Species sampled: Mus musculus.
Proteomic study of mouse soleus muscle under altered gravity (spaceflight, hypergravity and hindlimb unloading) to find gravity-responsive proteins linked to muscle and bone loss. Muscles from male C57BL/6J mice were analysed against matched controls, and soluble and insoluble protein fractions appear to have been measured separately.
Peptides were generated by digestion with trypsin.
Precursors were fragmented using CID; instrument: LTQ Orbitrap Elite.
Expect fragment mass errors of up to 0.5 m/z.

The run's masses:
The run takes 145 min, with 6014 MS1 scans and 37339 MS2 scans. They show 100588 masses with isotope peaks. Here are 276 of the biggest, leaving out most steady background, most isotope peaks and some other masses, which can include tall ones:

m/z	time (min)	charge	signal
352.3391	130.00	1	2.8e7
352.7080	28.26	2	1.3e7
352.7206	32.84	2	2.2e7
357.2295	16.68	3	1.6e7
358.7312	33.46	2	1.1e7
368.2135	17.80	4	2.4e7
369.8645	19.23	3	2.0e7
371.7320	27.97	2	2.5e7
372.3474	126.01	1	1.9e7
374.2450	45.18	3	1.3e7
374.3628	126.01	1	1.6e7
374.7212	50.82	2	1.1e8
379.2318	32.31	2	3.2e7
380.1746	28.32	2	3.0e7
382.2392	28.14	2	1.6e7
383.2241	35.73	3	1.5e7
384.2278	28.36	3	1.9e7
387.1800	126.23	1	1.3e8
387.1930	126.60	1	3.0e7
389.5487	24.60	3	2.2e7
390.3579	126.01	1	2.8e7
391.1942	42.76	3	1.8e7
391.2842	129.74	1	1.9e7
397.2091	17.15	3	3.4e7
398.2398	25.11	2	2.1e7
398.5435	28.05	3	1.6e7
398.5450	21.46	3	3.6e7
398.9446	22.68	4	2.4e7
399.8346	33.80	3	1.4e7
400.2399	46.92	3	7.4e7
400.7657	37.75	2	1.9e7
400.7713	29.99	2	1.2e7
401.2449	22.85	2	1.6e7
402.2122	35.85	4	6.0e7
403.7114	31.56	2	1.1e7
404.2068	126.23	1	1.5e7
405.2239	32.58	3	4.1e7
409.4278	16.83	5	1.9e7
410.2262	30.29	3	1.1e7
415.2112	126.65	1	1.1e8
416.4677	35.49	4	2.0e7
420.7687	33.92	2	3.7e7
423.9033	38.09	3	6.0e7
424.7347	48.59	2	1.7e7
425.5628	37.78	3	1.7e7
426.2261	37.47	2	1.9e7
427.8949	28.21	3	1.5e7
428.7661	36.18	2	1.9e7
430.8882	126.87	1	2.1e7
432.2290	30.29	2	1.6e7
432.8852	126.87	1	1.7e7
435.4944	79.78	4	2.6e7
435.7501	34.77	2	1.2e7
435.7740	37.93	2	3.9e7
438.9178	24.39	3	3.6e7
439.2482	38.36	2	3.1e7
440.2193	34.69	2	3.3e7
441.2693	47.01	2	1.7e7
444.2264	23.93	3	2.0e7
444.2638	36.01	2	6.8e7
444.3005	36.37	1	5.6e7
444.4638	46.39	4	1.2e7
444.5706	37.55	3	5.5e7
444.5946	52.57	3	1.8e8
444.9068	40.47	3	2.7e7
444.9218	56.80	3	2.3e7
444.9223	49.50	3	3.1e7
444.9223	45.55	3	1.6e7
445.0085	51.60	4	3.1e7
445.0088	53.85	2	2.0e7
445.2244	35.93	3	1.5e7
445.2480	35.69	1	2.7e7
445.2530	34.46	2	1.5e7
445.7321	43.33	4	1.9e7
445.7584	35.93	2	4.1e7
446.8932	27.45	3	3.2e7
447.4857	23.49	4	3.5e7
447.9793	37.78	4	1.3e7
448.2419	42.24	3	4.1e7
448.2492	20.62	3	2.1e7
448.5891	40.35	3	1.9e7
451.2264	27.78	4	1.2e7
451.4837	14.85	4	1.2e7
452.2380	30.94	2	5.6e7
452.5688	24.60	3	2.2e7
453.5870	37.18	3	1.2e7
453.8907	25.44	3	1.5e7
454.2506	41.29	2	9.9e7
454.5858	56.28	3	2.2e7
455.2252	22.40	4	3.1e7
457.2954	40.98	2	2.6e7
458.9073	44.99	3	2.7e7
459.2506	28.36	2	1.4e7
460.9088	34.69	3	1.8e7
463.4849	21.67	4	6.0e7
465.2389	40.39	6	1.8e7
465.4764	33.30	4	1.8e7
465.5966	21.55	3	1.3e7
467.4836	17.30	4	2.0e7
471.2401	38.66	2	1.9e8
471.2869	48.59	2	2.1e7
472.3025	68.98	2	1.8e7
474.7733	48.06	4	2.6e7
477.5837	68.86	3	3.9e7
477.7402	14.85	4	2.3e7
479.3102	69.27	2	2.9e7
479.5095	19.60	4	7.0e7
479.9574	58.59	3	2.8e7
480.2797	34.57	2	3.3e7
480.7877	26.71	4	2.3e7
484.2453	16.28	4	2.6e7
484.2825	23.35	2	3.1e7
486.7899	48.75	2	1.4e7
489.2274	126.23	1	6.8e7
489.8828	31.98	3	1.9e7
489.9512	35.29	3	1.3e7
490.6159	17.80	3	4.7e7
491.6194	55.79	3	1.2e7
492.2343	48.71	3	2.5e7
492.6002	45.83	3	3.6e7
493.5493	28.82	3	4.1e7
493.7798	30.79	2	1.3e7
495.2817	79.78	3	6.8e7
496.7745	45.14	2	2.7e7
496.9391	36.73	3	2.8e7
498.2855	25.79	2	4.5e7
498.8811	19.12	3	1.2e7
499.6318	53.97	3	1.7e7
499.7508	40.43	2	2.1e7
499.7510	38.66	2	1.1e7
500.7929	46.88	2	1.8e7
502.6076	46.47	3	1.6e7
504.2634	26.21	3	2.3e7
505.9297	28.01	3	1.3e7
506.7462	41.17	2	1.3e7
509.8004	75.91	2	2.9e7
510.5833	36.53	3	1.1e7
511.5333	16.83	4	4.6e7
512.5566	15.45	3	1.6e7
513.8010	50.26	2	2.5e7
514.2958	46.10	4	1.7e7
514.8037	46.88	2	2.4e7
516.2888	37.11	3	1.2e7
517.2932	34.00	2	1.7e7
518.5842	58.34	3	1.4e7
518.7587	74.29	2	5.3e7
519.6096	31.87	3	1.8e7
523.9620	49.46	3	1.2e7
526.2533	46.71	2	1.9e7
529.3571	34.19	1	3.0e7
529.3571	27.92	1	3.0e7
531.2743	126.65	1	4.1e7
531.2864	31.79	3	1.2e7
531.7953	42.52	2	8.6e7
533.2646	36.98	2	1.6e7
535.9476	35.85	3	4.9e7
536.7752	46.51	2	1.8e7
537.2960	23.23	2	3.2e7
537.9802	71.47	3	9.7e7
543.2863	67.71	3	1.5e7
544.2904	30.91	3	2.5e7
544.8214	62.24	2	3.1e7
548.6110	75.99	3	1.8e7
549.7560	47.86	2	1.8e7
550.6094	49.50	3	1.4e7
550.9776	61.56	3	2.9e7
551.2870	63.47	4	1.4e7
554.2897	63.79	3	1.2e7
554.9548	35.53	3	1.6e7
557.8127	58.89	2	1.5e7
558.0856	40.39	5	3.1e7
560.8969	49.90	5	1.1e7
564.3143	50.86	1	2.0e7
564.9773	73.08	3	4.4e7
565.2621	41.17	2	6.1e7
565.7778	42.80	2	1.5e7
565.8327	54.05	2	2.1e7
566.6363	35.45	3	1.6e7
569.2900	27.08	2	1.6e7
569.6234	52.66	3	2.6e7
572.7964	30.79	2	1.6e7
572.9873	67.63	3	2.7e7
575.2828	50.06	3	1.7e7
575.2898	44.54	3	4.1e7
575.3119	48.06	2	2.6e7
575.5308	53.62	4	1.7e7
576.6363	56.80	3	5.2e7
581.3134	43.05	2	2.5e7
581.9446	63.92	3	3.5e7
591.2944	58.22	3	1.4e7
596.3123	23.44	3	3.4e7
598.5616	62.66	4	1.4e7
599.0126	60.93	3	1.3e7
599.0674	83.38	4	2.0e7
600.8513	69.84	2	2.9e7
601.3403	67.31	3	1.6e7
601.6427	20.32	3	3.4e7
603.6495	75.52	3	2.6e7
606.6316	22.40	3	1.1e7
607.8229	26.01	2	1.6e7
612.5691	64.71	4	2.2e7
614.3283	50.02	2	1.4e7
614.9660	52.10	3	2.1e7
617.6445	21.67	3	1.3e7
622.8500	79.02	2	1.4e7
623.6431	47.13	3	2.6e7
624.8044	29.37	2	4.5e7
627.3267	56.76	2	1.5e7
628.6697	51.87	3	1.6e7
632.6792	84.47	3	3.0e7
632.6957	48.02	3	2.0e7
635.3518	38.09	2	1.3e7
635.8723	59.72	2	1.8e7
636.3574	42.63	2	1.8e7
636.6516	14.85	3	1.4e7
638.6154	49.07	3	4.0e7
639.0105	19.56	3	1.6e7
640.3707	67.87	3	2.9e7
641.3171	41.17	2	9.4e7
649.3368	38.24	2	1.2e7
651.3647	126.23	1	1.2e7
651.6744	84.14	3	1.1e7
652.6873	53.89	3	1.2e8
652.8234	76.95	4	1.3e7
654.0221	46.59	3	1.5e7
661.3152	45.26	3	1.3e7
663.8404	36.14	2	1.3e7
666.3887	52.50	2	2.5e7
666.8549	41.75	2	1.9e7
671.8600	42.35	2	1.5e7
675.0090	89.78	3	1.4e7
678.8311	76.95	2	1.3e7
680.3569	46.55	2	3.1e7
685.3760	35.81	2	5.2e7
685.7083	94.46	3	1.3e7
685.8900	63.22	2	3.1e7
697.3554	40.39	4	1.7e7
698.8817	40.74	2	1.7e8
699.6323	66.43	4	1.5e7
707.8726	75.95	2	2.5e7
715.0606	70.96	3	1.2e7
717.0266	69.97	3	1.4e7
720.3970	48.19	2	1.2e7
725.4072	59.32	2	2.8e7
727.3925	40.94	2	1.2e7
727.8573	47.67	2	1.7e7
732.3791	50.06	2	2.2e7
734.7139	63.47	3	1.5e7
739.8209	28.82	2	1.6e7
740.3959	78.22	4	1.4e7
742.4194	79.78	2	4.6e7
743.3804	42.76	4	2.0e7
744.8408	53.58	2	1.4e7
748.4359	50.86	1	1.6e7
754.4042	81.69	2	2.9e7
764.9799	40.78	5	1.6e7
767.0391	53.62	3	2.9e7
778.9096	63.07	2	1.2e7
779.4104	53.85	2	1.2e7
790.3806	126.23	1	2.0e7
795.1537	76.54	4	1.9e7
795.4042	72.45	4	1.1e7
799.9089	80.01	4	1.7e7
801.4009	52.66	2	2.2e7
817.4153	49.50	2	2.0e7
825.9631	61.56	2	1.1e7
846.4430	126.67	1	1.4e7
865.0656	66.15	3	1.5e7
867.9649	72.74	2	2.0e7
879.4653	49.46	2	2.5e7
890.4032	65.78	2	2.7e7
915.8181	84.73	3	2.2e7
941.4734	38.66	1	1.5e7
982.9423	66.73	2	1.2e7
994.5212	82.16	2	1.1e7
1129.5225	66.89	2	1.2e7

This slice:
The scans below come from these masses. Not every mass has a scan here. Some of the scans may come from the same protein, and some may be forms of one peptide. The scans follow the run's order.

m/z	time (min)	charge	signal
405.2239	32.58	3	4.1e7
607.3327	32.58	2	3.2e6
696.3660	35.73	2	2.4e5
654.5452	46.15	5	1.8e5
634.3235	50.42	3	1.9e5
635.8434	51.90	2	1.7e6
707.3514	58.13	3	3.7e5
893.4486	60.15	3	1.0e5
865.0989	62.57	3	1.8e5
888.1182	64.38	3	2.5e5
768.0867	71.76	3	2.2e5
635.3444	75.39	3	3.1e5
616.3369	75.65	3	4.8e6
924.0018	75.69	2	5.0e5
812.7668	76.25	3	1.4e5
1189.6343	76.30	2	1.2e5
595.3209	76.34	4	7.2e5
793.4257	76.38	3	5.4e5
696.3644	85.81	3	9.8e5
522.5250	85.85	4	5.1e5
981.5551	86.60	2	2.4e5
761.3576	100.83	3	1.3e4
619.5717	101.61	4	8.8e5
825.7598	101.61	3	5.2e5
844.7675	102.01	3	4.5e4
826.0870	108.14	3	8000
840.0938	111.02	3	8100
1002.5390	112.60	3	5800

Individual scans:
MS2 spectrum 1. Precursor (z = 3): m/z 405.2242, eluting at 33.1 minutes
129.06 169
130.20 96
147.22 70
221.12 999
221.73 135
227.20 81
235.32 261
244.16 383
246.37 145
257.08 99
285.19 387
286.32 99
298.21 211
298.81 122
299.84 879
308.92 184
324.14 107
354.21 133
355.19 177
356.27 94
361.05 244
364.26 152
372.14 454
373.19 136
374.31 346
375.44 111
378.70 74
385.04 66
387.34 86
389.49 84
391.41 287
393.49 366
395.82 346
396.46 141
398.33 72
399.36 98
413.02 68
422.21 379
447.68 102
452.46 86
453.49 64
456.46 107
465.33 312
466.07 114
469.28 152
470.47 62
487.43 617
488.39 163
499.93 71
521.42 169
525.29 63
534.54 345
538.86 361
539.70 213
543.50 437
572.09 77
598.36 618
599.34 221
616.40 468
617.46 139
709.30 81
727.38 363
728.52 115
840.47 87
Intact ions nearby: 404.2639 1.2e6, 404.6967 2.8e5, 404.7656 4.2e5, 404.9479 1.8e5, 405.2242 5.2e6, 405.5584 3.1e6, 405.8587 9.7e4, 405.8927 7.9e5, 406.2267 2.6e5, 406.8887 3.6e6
Best hit: HFSPEELKVK, probability 99%
What each peak is:
* 147.22 = y1
* 235.32 = b4(2+)
* 246.37 = y2
* 285.19 = b2
* 299.84 = b5(2+)
* 308.92 = y5(2+)
* 354.21 = b3-H2O
* 355.19 = b6-H2O(2+) or b3-NH3
* 364.26 = b6(2+) or y6-H2O(2+)
* 372.14 = b3
* 374.31 = y3
* 375.44 = y3+i
* 399.36 = parent-H2O(3+)
* 413.02 = y7-H2O(2+)
* 422.21 = y7(2+)
* 456.46 = y8-H2O(2+)
* 465.33 = y8(2+)
* 469.28 = b4
* 487.43 = y4
* 488.39 = y4+i
* 525.29 = b9-H2O(2+)
* 534.54 = b9(2+)
* 538.86 = y9(2+)
* 598.36 = b5
* 599.34 = b5+i
* 616.40 = y5
* 617.46 = y5+i
* 709.30 = b6-H2O
* 727.38 = b6
* 728.52 = b6+i
* 840.47 = b7

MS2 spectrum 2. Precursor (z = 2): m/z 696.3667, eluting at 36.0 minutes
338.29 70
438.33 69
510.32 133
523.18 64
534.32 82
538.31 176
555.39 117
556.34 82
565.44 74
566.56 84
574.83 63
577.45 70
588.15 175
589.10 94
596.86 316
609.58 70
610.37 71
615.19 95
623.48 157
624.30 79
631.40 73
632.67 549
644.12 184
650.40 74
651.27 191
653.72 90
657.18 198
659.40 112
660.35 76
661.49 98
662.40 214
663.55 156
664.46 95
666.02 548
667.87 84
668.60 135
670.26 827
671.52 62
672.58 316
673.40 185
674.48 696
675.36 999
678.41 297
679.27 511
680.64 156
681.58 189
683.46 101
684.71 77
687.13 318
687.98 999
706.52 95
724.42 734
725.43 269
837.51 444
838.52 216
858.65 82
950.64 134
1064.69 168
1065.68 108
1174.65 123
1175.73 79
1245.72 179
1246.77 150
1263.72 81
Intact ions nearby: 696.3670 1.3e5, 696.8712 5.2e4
Best hit: no reliable match

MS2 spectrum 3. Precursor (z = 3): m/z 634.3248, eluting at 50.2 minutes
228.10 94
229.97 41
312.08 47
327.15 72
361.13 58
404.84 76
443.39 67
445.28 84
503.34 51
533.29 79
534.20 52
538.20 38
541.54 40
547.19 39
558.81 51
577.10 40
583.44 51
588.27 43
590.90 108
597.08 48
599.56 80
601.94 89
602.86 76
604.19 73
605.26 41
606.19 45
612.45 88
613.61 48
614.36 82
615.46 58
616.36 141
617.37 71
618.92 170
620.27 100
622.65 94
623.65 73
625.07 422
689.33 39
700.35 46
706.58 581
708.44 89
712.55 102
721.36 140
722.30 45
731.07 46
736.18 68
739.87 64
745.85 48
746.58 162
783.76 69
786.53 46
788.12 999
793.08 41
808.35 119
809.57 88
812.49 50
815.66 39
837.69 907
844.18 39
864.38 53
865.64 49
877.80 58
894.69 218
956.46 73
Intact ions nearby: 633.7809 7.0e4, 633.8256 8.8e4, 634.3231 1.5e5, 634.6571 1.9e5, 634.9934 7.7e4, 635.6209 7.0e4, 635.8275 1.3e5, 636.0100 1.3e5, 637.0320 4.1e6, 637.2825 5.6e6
Best hit: INVYYNEATGGK(+57.02)YVPR, probability 55%; else INVYYNE(+57.02)ATGGKYVPR, probability 15%
What each peak is, taking the likeliest candidate:
* 228.10 = b2
* 327.15 = b3
* 503.34 = y9(2+)
* 625.07 = y11(2+)
* 706.58 = y12(2+)
* 788.12 = y13(2+)
* 837.69 = y14(2+)
* 894.69 = y15(2+)

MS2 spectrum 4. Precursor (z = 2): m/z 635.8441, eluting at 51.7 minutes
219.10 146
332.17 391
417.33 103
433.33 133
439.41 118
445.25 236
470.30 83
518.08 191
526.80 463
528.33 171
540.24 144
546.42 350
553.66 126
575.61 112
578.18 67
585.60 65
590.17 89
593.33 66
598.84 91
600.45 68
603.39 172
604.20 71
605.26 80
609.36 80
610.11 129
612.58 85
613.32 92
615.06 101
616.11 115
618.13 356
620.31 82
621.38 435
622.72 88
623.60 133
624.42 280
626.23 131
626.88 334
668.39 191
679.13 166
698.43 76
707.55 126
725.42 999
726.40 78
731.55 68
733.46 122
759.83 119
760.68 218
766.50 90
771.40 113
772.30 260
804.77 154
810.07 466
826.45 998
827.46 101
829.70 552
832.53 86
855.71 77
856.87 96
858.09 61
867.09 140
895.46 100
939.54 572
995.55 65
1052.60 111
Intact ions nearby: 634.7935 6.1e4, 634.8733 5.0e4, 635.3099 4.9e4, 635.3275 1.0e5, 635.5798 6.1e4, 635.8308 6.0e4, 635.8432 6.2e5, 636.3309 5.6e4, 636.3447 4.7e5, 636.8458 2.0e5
Best hit: AFIITGQTYTR, probability 99%
What each peak is:
* 219.10 = b2
* 332.17 = b3
* 417.33 = a4
* 439.41 = y3
* 445.25 = b4
* 470.30 = y8(2+)
* 526.80 = y9(2+)
* 528.33 = b5-H2O
* 540.24 = y4
* 546.42 = b5
* 600.45 = y10(2+)
* 603.39 = b6
* 604.20 = b6+i
* 626.88 = parent-H2O(2+)
* 668.39 = y5
* 725.42 = y6
* 726.40 = y6+i
* 731.55 = b7
* 826.45 = y7
* 827.46 = y7+i
* 832.53 = b8
* 939.54 = y8
* 995.55 = b9
* 1052.60 = y9

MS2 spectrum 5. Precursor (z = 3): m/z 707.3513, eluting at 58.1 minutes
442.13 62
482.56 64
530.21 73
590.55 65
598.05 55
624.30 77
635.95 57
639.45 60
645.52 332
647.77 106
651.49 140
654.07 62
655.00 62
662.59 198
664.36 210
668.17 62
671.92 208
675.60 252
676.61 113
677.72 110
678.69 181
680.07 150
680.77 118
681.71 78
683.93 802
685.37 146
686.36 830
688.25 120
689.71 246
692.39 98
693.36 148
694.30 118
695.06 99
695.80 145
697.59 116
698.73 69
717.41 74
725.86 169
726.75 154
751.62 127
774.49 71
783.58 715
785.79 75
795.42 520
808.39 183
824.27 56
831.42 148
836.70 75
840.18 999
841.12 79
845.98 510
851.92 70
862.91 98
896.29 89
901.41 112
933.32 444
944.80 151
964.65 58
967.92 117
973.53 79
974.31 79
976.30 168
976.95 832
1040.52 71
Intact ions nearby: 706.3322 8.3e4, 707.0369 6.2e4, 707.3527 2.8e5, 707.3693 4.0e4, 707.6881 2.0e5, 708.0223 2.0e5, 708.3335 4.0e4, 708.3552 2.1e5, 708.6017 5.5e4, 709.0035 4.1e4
Best hit: APSWIDTGLSEM(+15.99)RLEKDR, probability 99%
What each peak is:
* 442.13 = b4
* 530.21 = y4-NH3
* 590.55 = y9(2+)
* 651.49 = y16(3+)
* 675.60 = y11(2+)
* 683.93 = y17(3+)
* 725.86 = y12(2+)
* 783.58 = y13(2+)
* 840.18 = y14(2+)
* 851.92 = b15(2+)
* 933.32 = y15(2+)
* 973.53 = b17(2+)
* 976.95 = y16(2+)

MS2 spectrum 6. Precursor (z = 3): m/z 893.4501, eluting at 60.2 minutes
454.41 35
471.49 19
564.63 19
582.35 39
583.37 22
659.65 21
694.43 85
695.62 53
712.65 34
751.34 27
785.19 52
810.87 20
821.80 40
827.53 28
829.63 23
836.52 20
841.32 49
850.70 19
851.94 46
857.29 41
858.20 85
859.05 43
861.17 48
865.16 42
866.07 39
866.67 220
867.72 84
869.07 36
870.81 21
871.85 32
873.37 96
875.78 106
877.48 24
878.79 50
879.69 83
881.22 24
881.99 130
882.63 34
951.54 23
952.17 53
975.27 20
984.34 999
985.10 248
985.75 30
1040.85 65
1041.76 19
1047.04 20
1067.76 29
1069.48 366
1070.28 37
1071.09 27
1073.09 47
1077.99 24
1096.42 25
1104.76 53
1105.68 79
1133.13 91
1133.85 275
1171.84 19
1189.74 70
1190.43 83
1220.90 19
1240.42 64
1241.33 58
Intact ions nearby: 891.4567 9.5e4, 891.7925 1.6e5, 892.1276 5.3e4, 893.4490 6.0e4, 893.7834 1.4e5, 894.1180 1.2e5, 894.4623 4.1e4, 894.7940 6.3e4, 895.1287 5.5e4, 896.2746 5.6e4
Best hit: QATLGAGLPISTPC(+57.02)TTVNKVC(+57.02)ASGM(+15.99)K, probability 90%
What each peak is:
* 694.43 = b8-H2O or y19(3+)
* 751.34 = y7-NH3
* 984.34 = y18(2+)
* 1069.48 = y20(2+)
* 1104.76 = y21(2+)
* 1133.13 = y22(2+)

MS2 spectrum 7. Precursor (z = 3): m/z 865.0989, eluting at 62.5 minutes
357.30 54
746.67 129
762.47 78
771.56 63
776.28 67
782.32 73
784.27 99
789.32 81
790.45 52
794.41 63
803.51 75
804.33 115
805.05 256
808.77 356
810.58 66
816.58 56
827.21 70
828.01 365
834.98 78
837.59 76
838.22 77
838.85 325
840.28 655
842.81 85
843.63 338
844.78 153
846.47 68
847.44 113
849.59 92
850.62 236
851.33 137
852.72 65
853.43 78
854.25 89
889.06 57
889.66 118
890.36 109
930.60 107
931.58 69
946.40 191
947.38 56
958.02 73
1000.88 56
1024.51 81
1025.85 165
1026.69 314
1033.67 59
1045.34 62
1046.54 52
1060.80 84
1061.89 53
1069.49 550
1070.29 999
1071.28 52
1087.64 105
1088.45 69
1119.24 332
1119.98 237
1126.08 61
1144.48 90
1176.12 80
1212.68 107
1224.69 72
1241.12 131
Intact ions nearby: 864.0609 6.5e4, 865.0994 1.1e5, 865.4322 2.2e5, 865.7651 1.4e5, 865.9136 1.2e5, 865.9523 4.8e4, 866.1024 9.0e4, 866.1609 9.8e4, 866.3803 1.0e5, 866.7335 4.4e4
Best hit: no confident match

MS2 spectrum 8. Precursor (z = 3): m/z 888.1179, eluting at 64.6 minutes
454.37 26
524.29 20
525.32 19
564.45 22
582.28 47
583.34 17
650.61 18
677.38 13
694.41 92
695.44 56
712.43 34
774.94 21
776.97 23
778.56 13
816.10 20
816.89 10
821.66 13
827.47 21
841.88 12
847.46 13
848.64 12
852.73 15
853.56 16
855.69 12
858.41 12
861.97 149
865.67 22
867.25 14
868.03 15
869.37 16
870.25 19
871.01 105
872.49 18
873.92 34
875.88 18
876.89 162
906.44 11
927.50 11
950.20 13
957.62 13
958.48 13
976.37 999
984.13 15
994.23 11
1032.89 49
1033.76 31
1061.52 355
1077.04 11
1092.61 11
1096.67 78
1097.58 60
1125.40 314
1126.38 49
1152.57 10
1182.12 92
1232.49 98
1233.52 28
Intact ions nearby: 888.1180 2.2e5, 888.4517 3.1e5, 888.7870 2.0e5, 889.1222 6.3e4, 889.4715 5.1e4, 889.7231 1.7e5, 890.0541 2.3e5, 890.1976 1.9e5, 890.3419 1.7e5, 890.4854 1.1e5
Against scan 6, this peptide measures about 16.00 Da lighter. Moved by the same mass, divided by the ion's charge: that scan's y18(2+) to 976.37, y20(2+) to 1061.52, y21(2+) to 1096.67, y22(2+) to 1125.40.
Best hit: QATLGAGLPISTPC(+57.02)TTVNKVC(+57.02)ASGMK, probability 90%
What each peak is:
* 454.37 = b5-NH3
* 524.29 = b6-H2O
* 582.28 = b7-NH3
* 583.34 = b7-NH3+i
* 694.41 = b8-H2O
* 712.43 = b8
* 827.47 = y15(2+)
* 861.97 = y16-H2O(2+)
* 871.01 = y16(2+)
* 976.37 = y18(2+)
* 1032.89 = y19(2+)
* 1061.52 = y20(2+)
* 1096.67 = y21(2+)
* 1125.40 = y22(2+)
* 1232.49 = y24(2+)

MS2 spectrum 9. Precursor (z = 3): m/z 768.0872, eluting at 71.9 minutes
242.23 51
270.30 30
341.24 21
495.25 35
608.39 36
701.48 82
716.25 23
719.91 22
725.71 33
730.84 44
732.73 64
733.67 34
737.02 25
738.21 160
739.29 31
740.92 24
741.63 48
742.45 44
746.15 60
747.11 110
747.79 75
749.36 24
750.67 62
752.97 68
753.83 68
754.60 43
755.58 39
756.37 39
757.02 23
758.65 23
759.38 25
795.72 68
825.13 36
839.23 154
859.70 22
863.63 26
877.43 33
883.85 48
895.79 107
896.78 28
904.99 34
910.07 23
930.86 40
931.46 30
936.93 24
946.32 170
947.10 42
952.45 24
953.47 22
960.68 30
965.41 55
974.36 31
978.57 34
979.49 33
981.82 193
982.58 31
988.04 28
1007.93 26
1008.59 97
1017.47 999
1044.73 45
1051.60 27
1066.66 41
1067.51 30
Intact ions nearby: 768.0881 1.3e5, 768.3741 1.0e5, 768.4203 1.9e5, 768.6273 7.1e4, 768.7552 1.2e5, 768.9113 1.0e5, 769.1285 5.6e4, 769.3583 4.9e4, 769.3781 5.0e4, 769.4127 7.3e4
Best hit: (+57.02)-IVAATLSDPELFKEWKGNVK, probability 35%
What each peak is:
* 242.23 = a2
* 270.30 = b2
* 341.24 = b3
* 608.39 = b6-H2O
* 738.21 = y12(2+)
* 839.23 = y14(2+)
* 895.79 = y15(2+)
* 946.32 = y16(2+)
* 981.82 = y17(2+)
* 1017.47 = y18(2+)
* 1066.66 = y19(2+)

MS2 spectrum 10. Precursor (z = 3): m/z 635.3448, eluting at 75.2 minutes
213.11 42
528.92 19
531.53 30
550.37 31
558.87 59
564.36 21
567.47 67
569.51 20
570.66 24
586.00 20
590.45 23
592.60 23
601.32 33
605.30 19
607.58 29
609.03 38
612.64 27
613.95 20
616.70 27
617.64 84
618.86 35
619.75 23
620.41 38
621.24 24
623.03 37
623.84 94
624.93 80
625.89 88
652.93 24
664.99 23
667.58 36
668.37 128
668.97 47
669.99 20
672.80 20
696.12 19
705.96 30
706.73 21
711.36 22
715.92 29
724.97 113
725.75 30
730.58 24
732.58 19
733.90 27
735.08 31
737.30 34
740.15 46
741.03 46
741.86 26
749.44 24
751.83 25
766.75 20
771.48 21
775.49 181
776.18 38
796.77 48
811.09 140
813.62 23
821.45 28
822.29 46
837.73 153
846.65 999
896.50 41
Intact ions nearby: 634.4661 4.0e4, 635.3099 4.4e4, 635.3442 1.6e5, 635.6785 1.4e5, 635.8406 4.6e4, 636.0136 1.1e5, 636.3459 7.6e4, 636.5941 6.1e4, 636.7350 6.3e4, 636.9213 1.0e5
Best hit: IVAATLSDPE(+57.02)LFKEWK, probability 50%; else IVAATLSDPELFK(+57.02)EWK, probability 10%
What each peak is, taking the likeliest candidate:
* 213.11 = b2
* 569.51 = b6
* 590.45 = y4
* 668.37 = y10(2+)
* 724.97 = y11(2+)
* 737.30 = y5
* 771.48 = b8
* 775.49 = y12(2+)
* 811.09 = y13(2+)
* 837.73 = y14-H2O(2+) or y14-NH3(2+)
* 846.65 = y14(2+)

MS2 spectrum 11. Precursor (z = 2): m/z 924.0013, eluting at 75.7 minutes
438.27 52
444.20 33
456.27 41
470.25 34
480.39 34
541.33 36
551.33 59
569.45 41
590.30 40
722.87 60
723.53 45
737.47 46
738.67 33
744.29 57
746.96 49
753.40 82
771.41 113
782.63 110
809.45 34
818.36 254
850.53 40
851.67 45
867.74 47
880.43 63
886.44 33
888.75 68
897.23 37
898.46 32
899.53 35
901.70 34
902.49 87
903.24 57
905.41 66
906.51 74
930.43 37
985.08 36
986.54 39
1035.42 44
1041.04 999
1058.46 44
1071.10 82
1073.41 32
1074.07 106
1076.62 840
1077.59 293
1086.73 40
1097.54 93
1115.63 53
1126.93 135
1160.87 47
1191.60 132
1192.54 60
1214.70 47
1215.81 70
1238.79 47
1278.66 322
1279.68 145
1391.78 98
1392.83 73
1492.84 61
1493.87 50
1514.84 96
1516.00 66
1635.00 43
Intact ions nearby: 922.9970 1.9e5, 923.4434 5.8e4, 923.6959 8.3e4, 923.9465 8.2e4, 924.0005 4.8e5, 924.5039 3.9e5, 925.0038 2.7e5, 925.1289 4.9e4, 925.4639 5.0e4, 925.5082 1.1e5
Best hit: IVAATLSDPELFKEWK, probability 99%
What each peak is:
* 438.27 = b5-H2O
* 444.20 = y3-H2O
* 456.27 = b5
* 541.33 = a6
* 551.33 = b6-H2O
* 569.45 = b6
* 590.30 = y4
* 737.47 = y5
* 746.96 = y12(2+)
* 753.40 = b8-H2O
* 771.41 = b8
* 782.63 = y13(2+)
* 818.36 = y14(2+)
* 1076.62 = y8
* 1077.59 = y8+i
* 1191.60 = y9
* 1192.54 = y9+i
* 1278.66 = y10
* 1279.68 = y10+i
* 1391.78 = y11
* 1392.83 = y11+i
* 1492.84 = y12
* 1493.87 = y12+i
* 1514.84 = b14
* 1516.00 = b14+i
* 1635.00 = y14

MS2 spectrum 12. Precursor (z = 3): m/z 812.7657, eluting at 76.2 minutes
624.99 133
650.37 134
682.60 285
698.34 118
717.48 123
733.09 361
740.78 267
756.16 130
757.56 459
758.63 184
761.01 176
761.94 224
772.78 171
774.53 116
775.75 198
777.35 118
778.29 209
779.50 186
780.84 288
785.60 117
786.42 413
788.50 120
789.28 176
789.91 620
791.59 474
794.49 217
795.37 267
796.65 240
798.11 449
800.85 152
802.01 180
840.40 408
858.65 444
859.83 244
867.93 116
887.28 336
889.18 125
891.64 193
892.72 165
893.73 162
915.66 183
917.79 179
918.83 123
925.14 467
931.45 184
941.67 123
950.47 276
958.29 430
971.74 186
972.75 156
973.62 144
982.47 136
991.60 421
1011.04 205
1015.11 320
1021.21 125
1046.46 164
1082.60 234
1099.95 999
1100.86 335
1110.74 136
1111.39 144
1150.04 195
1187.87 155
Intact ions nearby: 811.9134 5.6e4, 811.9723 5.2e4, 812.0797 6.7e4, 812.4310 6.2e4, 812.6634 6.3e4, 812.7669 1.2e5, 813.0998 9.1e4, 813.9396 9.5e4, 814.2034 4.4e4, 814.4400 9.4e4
Best hit: SKEAWDAGK(+58.01)FASEITPITISVK, probability 35%
What each peak is:
* 717.48 = b6
* 757.56 = y7
* 758.63 = y7+i
* 788.50 = b7
* 789.91 = b14(2+)
* 796.65 = y14(2+)
* 840.40 = b15(2+)
* 858.65 = y8
* 859.83 = y8+i
* 889.18 = b16(2+)
* 971.74 = y9
* 1011.04 = y18(2+)
* 1111.39 = y20(2+)
* 1187.87 = y11

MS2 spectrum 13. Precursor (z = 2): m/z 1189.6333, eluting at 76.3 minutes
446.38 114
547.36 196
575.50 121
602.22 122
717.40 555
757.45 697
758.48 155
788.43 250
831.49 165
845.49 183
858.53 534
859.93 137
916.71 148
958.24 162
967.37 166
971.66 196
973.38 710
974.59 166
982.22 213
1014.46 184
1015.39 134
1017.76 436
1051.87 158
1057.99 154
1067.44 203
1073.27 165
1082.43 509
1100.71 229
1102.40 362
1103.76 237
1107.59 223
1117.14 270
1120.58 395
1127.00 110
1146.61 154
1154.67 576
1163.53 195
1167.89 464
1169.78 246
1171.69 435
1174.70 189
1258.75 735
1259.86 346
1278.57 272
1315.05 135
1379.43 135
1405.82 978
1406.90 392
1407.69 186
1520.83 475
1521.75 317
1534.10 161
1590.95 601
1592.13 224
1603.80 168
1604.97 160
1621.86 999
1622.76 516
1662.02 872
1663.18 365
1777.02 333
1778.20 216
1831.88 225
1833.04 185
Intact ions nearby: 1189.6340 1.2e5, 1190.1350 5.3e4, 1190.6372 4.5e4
Best hit: SKEAWDAGKFASEITPITISVK, probability 99%
What each peak is:
* 446.38 = y4
* 547.36 = y5
* 602.22 = b5
* 717.40 = b6
* 757.45 = y7
* 758.48 = y7+i
* 788.43 = b7
* 831.49 = y16(2+)
* 845.49 = b8
* 858.53 = y8
* 859.93 = b16(2+)
* 916.71 = b17(2+)
* 971.66 = y9
* 973.38 = b9
* 982.22 = y18(2+)
* 1017.76 = y19(2+)
* 1073.27 = y20-H2O(2+)
* 1082.43 = y20(2+)
* 1100.71 = y10
* 1120.58 = b10
* 1146.61 = y21(2+)
* 1169.78 = y11-H2O
* 1258.75 = y12
* 1259.86 = y12+i
* 1278.57 = b12
* 1405.82 = y13
* 1406.90 = y13+i
* 1407.69 = b13
* 1520.83 = b14
* 1521.75 = b14+i
* 1590.95 = y15
* 1592.13 = y15+i
* 1603.80 = b15-H2O
* 1604.97 = b15-H2O+i
* 1621.86 = b15
* 1622.76 = b15+i
* 1662.02 = y16
* 1663.18 = y16+i
* 1777.02 = y17
* 1778.20 = y17+i
* 1831.88 = b17
* 1833.04 = b17+i

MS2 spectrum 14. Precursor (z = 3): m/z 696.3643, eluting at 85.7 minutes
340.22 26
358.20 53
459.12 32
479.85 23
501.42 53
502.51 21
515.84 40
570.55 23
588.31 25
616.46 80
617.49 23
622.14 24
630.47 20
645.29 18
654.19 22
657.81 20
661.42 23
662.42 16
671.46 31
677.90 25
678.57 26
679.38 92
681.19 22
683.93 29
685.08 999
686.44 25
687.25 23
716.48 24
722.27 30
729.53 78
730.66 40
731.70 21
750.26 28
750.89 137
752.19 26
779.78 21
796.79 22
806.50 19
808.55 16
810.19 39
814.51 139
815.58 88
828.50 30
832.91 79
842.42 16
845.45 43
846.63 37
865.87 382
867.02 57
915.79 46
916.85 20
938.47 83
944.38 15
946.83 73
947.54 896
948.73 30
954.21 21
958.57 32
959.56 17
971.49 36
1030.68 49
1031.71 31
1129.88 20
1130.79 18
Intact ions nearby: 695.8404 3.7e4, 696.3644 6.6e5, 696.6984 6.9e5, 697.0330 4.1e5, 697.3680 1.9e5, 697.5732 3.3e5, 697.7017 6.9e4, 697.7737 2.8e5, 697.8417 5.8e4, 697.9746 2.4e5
Best hit: GHYTEGAELVDSVLDVVRK, probability 99%
What each peak is:
* 340.22 = b3-H2O
* 358.20 = b3
* 479.85 = b9(2+)
* 501.42 = y4
* 502.51 = y4+i
* 515.84 = y9(2+)
* 588.31 = b5
* 616.46 = y5
* 617.49 = y5+i
* 679.38 = b13(2+)
* 686.44 = y12(2+)
* 716.48 = b7
* 729.53 = y6
* 730.66 = y6+i
* 750.89 = y14(2+)
* 814.51 = y15(2+)
* 845.45 = b8
* 865.87 = y16(2+)
* 938.47 = y17-NH3(2+) or y17-H2O(2+)
* 958.57 = b9
* 959.56 = b9+i
* 1030.68 = y9
* 1031.71 = y9+i

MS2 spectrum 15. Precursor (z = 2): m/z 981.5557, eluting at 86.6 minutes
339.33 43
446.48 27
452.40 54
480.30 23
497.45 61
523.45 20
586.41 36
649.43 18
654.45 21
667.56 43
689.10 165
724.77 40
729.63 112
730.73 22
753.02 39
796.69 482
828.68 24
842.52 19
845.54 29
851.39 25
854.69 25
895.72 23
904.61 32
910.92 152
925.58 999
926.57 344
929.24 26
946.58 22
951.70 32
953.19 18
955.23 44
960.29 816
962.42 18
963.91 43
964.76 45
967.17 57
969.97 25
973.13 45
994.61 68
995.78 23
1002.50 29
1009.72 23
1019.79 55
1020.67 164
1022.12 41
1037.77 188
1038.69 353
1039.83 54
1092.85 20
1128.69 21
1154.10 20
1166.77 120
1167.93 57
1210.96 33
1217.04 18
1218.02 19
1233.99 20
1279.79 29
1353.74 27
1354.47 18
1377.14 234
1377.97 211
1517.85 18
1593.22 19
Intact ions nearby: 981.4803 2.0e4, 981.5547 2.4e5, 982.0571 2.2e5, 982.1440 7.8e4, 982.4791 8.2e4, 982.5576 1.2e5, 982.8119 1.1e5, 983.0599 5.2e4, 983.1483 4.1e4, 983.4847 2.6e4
Best hit: none found

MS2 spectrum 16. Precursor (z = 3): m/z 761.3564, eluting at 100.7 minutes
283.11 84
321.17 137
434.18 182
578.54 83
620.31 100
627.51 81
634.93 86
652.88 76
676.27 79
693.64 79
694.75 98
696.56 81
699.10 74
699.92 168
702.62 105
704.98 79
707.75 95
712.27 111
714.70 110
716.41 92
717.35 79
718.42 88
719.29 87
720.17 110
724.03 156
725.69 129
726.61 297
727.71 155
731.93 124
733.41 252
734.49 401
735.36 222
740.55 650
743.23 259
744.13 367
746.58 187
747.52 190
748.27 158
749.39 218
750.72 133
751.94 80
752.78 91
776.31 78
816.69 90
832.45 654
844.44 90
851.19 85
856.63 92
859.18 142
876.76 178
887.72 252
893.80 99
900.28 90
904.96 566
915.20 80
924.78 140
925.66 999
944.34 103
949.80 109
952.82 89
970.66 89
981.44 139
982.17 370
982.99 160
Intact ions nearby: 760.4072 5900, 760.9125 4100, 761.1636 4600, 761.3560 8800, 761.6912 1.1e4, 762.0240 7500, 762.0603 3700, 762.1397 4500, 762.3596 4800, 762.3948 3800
Best hit: C(+57.02)C(+57.02)LWIQDLC(+57.02)M(+15.99)DLQNLKR, probability 90%
What each peak is:
* 321.17 = b2
* 434.18 = b3
* 620.31 = b4
* 699.10 = b10(2+)
* 733.41 = b5
* 981.44 = y15(2+) or b15-H2O(2+)

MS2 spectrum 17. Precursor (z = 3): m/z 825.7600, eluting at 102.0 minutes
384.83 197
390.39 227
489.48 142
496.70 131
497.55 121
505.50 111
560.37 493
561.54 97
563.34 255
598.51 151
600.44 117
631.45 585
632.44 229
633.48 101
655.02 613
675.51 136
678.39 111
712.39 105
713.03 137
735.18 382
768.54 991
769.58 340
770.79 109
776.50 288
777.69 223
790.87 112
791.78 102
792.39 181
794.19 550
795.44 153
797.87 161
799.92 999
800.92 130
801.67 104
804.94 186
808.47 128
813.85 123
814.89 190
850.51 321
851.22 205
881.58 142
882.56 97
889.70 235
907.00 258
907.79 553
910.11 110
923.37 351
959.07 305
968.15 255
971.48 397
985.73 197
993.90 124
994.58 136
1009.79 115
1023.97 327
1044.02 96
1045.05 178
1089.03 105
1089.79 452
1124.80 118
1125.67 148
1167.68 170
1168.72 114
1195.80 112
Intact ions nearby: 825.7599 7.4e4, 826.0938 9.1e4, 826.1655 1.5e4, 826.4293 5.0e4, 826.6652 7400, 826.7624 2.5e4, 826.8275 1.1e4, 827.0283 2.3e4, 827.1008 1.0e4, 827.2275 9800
Best hit: SGENFKLLYDLADQLHAAVGASR, probability 99%
What each peak is:
* 384.83 = y8(2+)
* 390.39 = y4
* 489.48 = y5
* 505.50 = y10(2+)
* 560.37 = y6
* 561.54 = y6+i
* 598.51 = y12(2+)
* 631.45 = y7
* 632.44 = y7+i
* 655.02 = y13(2+)
* 712.39 = y14(2+)
* 735.18 = y20(3+)
* 768.54 = y8
* 769.58 = y8+i
* 776.50 = b7
* 794.19 = y15(2+)
* 850.51 = y16(2+)
* 881.58 = y9
* 882.56 = y9+i
* 889.70 = b8
* 907.00 = y17(2+)
* 923.37 = b16(2+)
* 971.48 = y18(2+)
* 1009.79 = y10
* 1124.80 = y11
* 1167.68 = b10
* 1168.72 = b10+i
* 1195.80 = y12

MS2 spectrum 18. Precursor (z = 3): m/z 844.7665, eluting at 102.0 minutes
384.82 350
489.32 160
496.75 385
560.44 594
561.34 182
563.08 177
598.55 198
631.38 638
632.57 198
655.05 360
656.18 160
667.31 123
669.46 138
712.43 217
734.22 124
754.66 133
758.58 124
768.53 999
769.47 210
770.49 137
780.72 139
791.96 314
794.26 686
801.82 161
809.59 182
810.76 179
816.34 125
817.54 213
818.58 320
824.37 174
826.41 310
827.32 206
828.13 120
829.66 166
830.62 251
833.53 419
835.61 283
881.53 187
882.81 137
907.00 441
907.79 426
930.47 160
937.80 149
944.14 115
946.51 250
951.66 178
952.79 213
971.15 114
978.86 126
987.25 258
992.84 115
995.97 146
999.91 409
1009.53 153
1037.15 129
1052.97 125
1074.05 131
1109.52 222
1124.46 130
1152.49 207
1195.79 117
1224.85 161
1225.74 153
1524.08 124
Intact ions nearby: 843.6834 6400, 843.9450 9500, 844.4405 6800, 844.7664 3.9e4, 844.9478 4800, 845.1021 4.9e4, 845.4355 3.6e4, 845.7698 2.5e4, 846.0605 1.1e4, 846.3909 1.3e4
Best hit: (+57.02)-SGENFKLLYDLADQLHAAVGASR, probability 35%; else SGENFK(+57.02)LLYDLADQLHAAVGASR, probability 25%; else SGE(+57.02)NFKLLYDLADQLHAAVGASR, probability 15%
What each peak is, taking the likeliest candidate:
* 384.82 = y8(2+)
* 489.32 = y5
* 560.44 = y6
* 561.34 = y6+i
* 563.08 = y11(2+)
* 598.55 = y12(2+)
* 631.38 = y7
* 632.57 = y7+i
* 655.05 = y13(2+)
* 669.46 = b11(2+)
* 712.43 = y14(2+)
* 768.53 = y8
* 769.47 = y8+i
* 794.26 = y15(2+)
* 817.54 = b14-H2O(2+)
* 826.41 = b14(2+)
* 833.53 = b7
* 881.53 = y9
* 907.00 = y17(2+)
* 946.51 = b8
* 951.66 = b16(2+)
* 971.15 = y18(2+)
* 987.25 = b17(2+)
* 1009.53 = y10
* 1109.52 = b9
* 1124.46 = y11
* 1195.79 = y12

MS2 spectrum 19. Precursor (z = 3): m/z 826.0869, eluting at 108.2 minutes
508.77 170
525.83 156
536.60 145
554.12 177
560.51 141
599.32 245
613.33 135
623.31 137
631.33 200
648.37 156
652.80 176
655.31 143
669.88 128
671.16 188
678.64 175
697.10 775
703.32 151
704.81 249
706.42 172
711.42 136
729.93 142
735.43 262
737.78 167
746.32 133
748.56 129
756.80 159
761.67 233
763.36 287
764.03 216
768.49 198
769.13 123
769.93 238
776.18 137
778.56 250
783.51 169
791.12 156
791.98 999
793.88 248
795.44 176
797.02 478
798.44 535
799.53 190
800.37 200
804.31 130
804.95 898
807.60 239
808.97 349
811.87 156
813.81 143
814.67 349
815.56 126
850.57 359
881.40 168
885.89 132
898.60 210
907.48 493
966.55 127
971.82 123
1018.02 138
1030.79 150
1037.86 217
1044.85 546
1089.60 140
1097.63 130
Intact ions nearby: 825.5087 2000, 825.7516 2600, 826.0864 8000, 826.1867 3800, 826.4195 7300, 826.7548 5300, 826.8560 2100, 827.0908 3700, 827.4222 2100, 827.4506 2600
Best hit: SGEN(+0.98)FKLLYDLADQLHAAVGASR, probability 25%; else SGENFKLLYDLADQ(+0.98)LHAAVGASR, probability 25%
What each peak is, taking the likeliest candidate:
* 560.51 = y6
* 631.33 = y7
* 697.10 = y19(3+)
* 768.49 = y8
* 793.88 = y15(2+)
* 798.44 = b14(2+)
* 850.57 = y16(2+)
* 881.40 = y9
* 907.48 = y17(2+)
* 1044.85 = y19(2+)

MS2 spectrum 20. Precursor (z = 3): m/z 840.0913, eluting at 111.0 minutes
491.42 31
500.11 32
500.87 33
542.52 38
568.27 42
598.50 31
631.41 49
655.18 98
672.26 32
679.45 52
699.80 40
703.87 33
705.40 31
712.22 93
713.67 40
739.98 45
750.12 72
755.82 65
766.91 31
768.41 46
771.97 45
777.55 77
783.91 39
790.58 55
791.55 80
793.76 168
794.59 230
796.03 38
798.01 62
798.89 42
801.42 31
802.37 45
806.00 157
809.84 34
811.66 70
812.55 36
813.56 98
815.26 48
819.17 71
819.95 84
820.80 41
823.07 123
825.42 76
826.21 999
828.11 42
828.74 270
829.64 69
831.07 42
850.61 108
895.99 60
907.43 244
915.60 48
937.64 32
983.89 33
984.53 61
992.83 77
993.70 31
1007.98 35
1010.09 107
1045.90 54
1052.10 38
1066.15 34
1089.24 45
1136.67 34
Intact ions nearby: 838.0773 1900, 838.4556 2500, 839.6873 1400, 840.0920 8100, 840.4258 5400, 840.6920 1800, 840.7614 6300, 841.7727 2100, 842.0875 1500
Against scan 17, this peptide measures about 42.99 Da heavier. Shared peaks include scan 17's y7, y8, y13(2+), y14(2+), y15(2+), y16(2+) and y17(2+).
Best hit: SGENFK(+43.01)LLYDLADQLHAAVGASR, probability 65%; else (+43.01)-SGENFKLLYDLADQLHAAVGASR, probability 25%
What each peak is, taking the likeliest candidate:
* 631.41 = y7
* 655.18 = y13(2+)
* 712.22 = y14(2+)
* 768.41 = y8
* 793.76 = y15(2+)
* 850.61 = y16(2+)
* 907.43 = y17(2+)

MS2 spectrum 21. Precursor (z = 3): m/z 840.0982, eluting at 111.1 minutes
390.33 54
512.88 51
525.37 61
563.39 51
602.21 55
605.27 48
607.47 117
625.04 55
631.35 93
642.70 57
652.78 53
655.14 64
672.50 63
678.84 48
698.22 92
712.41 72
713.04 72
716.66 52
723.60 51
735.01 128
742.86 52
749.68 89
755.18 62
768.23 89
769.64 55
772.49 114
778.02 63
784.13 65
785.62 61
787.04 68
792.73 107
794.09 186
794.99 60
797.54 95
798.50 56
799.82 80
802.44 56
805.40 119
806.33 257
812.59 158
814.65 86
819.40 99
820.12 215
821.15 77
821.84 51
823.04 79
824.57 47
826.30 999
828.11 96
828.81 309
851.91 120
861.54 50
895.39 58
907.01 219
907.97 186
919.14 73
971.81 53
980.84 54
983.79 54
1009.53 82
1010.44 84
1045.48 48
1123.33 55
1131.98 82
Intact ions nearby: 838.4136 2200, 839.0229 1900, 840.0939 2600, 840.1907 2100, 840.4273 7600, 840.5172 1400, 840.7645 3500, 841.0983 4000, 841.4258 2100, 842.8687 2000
Relative to scan 17, this peptide measures about 43.01 Da heavier. The peaks in common include that scan's y4, y7, y8, y10, y14(2+), y15(2+), y17(2+) and y20(3+).
Best hit: (+43.01)-SGENFKLLYDLADQLHAAVGASR, probability 55%; else SGENFK(+43.01)LLYDLADQLHAAVGASR, probability 30%
What each peak is, taking the likeliest candidate:
* 390.33 = y4
* 631.35 = y7
* 698.22 = b12(2+)
* 712.41 = y14(2+)
* 735.01 = y20(3+)
* 768.23 = y8
* 794.09 = y15(2+)
* 802.44 = b7-NH3
* 819.40 = b7 or b14(2+)
* 907.01 = y17(2+)
* 1009.53 = y10

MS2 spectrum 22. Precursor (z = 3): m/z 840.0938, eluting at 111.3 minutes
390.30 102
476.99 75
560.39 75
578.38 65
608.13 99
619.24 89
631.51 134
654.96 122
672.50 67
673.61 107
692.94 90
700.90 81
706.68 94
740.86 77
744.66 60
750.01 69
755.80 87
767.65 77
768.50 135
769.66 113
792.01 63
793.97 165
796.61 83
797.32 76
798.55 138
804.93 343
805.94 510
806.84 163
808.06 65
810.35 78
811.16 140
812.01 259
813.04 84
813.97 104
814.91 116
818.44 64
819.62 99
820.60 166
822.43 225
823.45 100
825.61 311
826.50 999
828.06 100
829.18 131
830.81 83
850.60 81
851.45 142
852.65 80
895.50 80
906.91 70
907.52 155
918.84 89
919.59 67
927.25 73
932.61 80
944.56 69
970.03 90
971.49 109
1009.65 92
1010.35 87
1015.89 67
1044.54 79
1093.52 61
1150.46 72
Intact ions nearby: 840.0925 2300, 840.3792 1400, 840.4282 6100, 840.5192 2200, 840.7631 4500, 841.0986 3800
Relative to scan 17, this peptide measures about 43.00 Da heavier. Shared peaks include that scan's y6, y7, y8, y10, y13(2+), y15(2+), y16(2+) and y17(2+). Shifted by that mass, divided by the ion's charge: that scan's b8 to 932.61, b16(2+) to 944.56.
Best hit: (+43.01)-SGENFKLLYDLADQLHAAVGASR, probability 70%
What each peak is:
* 390.30 = y4
* 560.39 = y6
* 578.38 = b5
* 631.51 = y7
* 654.96 = y13(2+)
* 755.80 = b13(2+)
* 768.50 = y8
* 793.97 = y15(2+)
* 819.62 = b14(2+) or b7
* 850.60 = y16(2+)
* 906.91 = y17(2+)
* 932.61 = b8
* 944.56 = b16(2+)
* 1009.65 = y10
* 1015.89 = b18(2+)
* 1044.54 = y19(2+)

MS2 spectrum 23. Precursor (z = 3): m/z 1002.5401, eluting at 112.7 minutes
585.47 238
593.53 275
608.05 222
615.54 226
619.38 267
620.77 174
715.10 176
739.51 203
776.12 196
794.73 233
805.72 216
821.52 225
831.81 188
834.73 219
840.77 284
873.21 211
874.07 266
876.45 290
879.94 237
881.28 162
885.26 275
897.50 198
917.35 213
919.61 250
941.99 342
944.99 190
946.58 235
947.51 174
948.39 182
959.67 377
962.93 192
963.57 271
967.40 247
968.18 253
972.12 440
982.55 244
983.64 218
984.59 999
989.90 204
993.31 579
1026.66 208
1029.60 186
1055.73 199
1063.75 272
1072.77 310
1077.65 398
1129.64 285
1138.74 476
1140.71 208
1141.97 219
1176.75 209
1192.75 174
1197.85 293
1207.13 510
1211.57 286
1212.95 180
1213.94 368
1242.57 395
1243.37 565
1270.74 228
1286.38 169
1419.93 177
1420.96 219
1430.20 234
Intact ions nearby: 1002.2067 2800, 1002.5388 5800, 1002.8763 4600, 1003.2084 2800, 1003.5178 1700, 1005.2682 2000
Best hit: unassigned

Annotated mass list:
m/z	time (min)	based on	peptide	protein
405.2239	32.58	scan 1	HFSPEELKVK	Cryab
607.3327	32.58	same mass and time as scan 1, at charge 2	HFSPEELKVK	Cryab
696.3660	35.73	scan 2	unlabelled	-
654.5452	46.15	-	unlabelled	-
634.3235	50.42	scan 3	INVYYNEATGGK(+57.02)YVPR (uncertain)	Tubb4b, if the peptide is right
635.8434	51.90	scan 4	AFIITGQTYTR	Adsl
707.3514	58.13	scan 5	APSWIDTGLSEM(+15.99)RLEKDR	Cryab
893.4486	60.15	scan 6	QATLGAGLPISTPC(+57.02)TTVNKVC(+57.02)ASGM(+15.99)K	Acat1
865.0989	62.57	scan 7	unlabelled	-
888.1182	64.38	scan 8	QATLGAGLPISTPC(+57.02)TTVNKVC(+57.02)ASGMK	Acat1
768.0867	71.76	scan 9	(+57.02)-IVAATLSDPELFKEWKGNVK (only a guess)	Got1, if the peptide is right
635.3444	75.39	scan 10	IVAATLSDPE(+57.02)LFKEWK (uncertain)	Got1, if the peptide is right
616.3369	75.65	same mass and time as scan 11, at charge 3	IVAATLSDPELFKEWK	Got1
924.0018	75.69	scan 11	IVAATLSDPELFKEWK	Got1
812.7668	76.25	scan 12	SKEAWDAGK(+58.01)FASEITPITISVK (only a guess)	Acat1, if the peptide is right
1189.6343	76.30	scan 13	SKEAWDAGKFASEITPITISVK	Acat1
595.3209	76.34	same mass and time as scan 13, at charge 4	SKEAWDAGKFASEITPITISVK	Acat1
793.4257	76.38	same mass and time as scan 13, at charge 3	SKEAWDAGKFASEITPITISVK	Acat1
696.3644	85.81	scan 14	GHYTEGAELVDSVLDVVRK	Tubb4b (or a close relative)
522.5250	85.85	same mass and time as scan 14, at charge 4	GHYTEGAELVDSVLDVVRK	Tubb4b (or a close relative)
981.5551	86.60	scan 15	unlabelled	-
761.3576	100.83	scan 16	C(+57.02)C(+57.02)LWIQDLC(+57.02)M(+15.99)DLQNLKR	Adsl
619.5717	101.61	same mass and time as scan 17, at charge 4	SGENFKLLYDLADQLHAAVGASR	Etfa
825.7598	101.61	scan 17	SGENFKLLYDLADQLHAAVGASR	Etfa
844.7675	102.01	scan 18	(+57.02)-SGENFKLLYDLADQLHAAVGASR (only a guess)	Etfa, if the peptide is right
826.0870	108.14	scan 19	SGEN(+0.98)FKLLYDLADQLHAAVGASR (only a guess)	Etfa, if the peptide is right
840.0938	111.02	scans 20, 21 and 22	(+43.01)-SGENFKLLYDLADQLHAAVGASR (uncertain)	Etfa, if the peptide is right
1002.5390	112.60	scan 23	unlabelled	-

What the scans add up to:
- Scans 1 and 5: 2 peptides of Alpha-crystallin B chain (Cryab, P23927). These scans cover residues 57-74 and 83-92 of its 175 residues.
- Scans 4 and 16: 2 peptides of Adenylosuccinate lyase (Adsl, P54822). These scans cover residues 172-188 and 235-245 of its 484 residues.
- Scans 6, 8 and 13: 2 peptides of Acetyl-CoA acetyltransferase, mitochondrial (Acat1, Q8QZT1). These scans cover residues 103-128 and 219-240 of its 424 residues. Scan 12 may belong here too.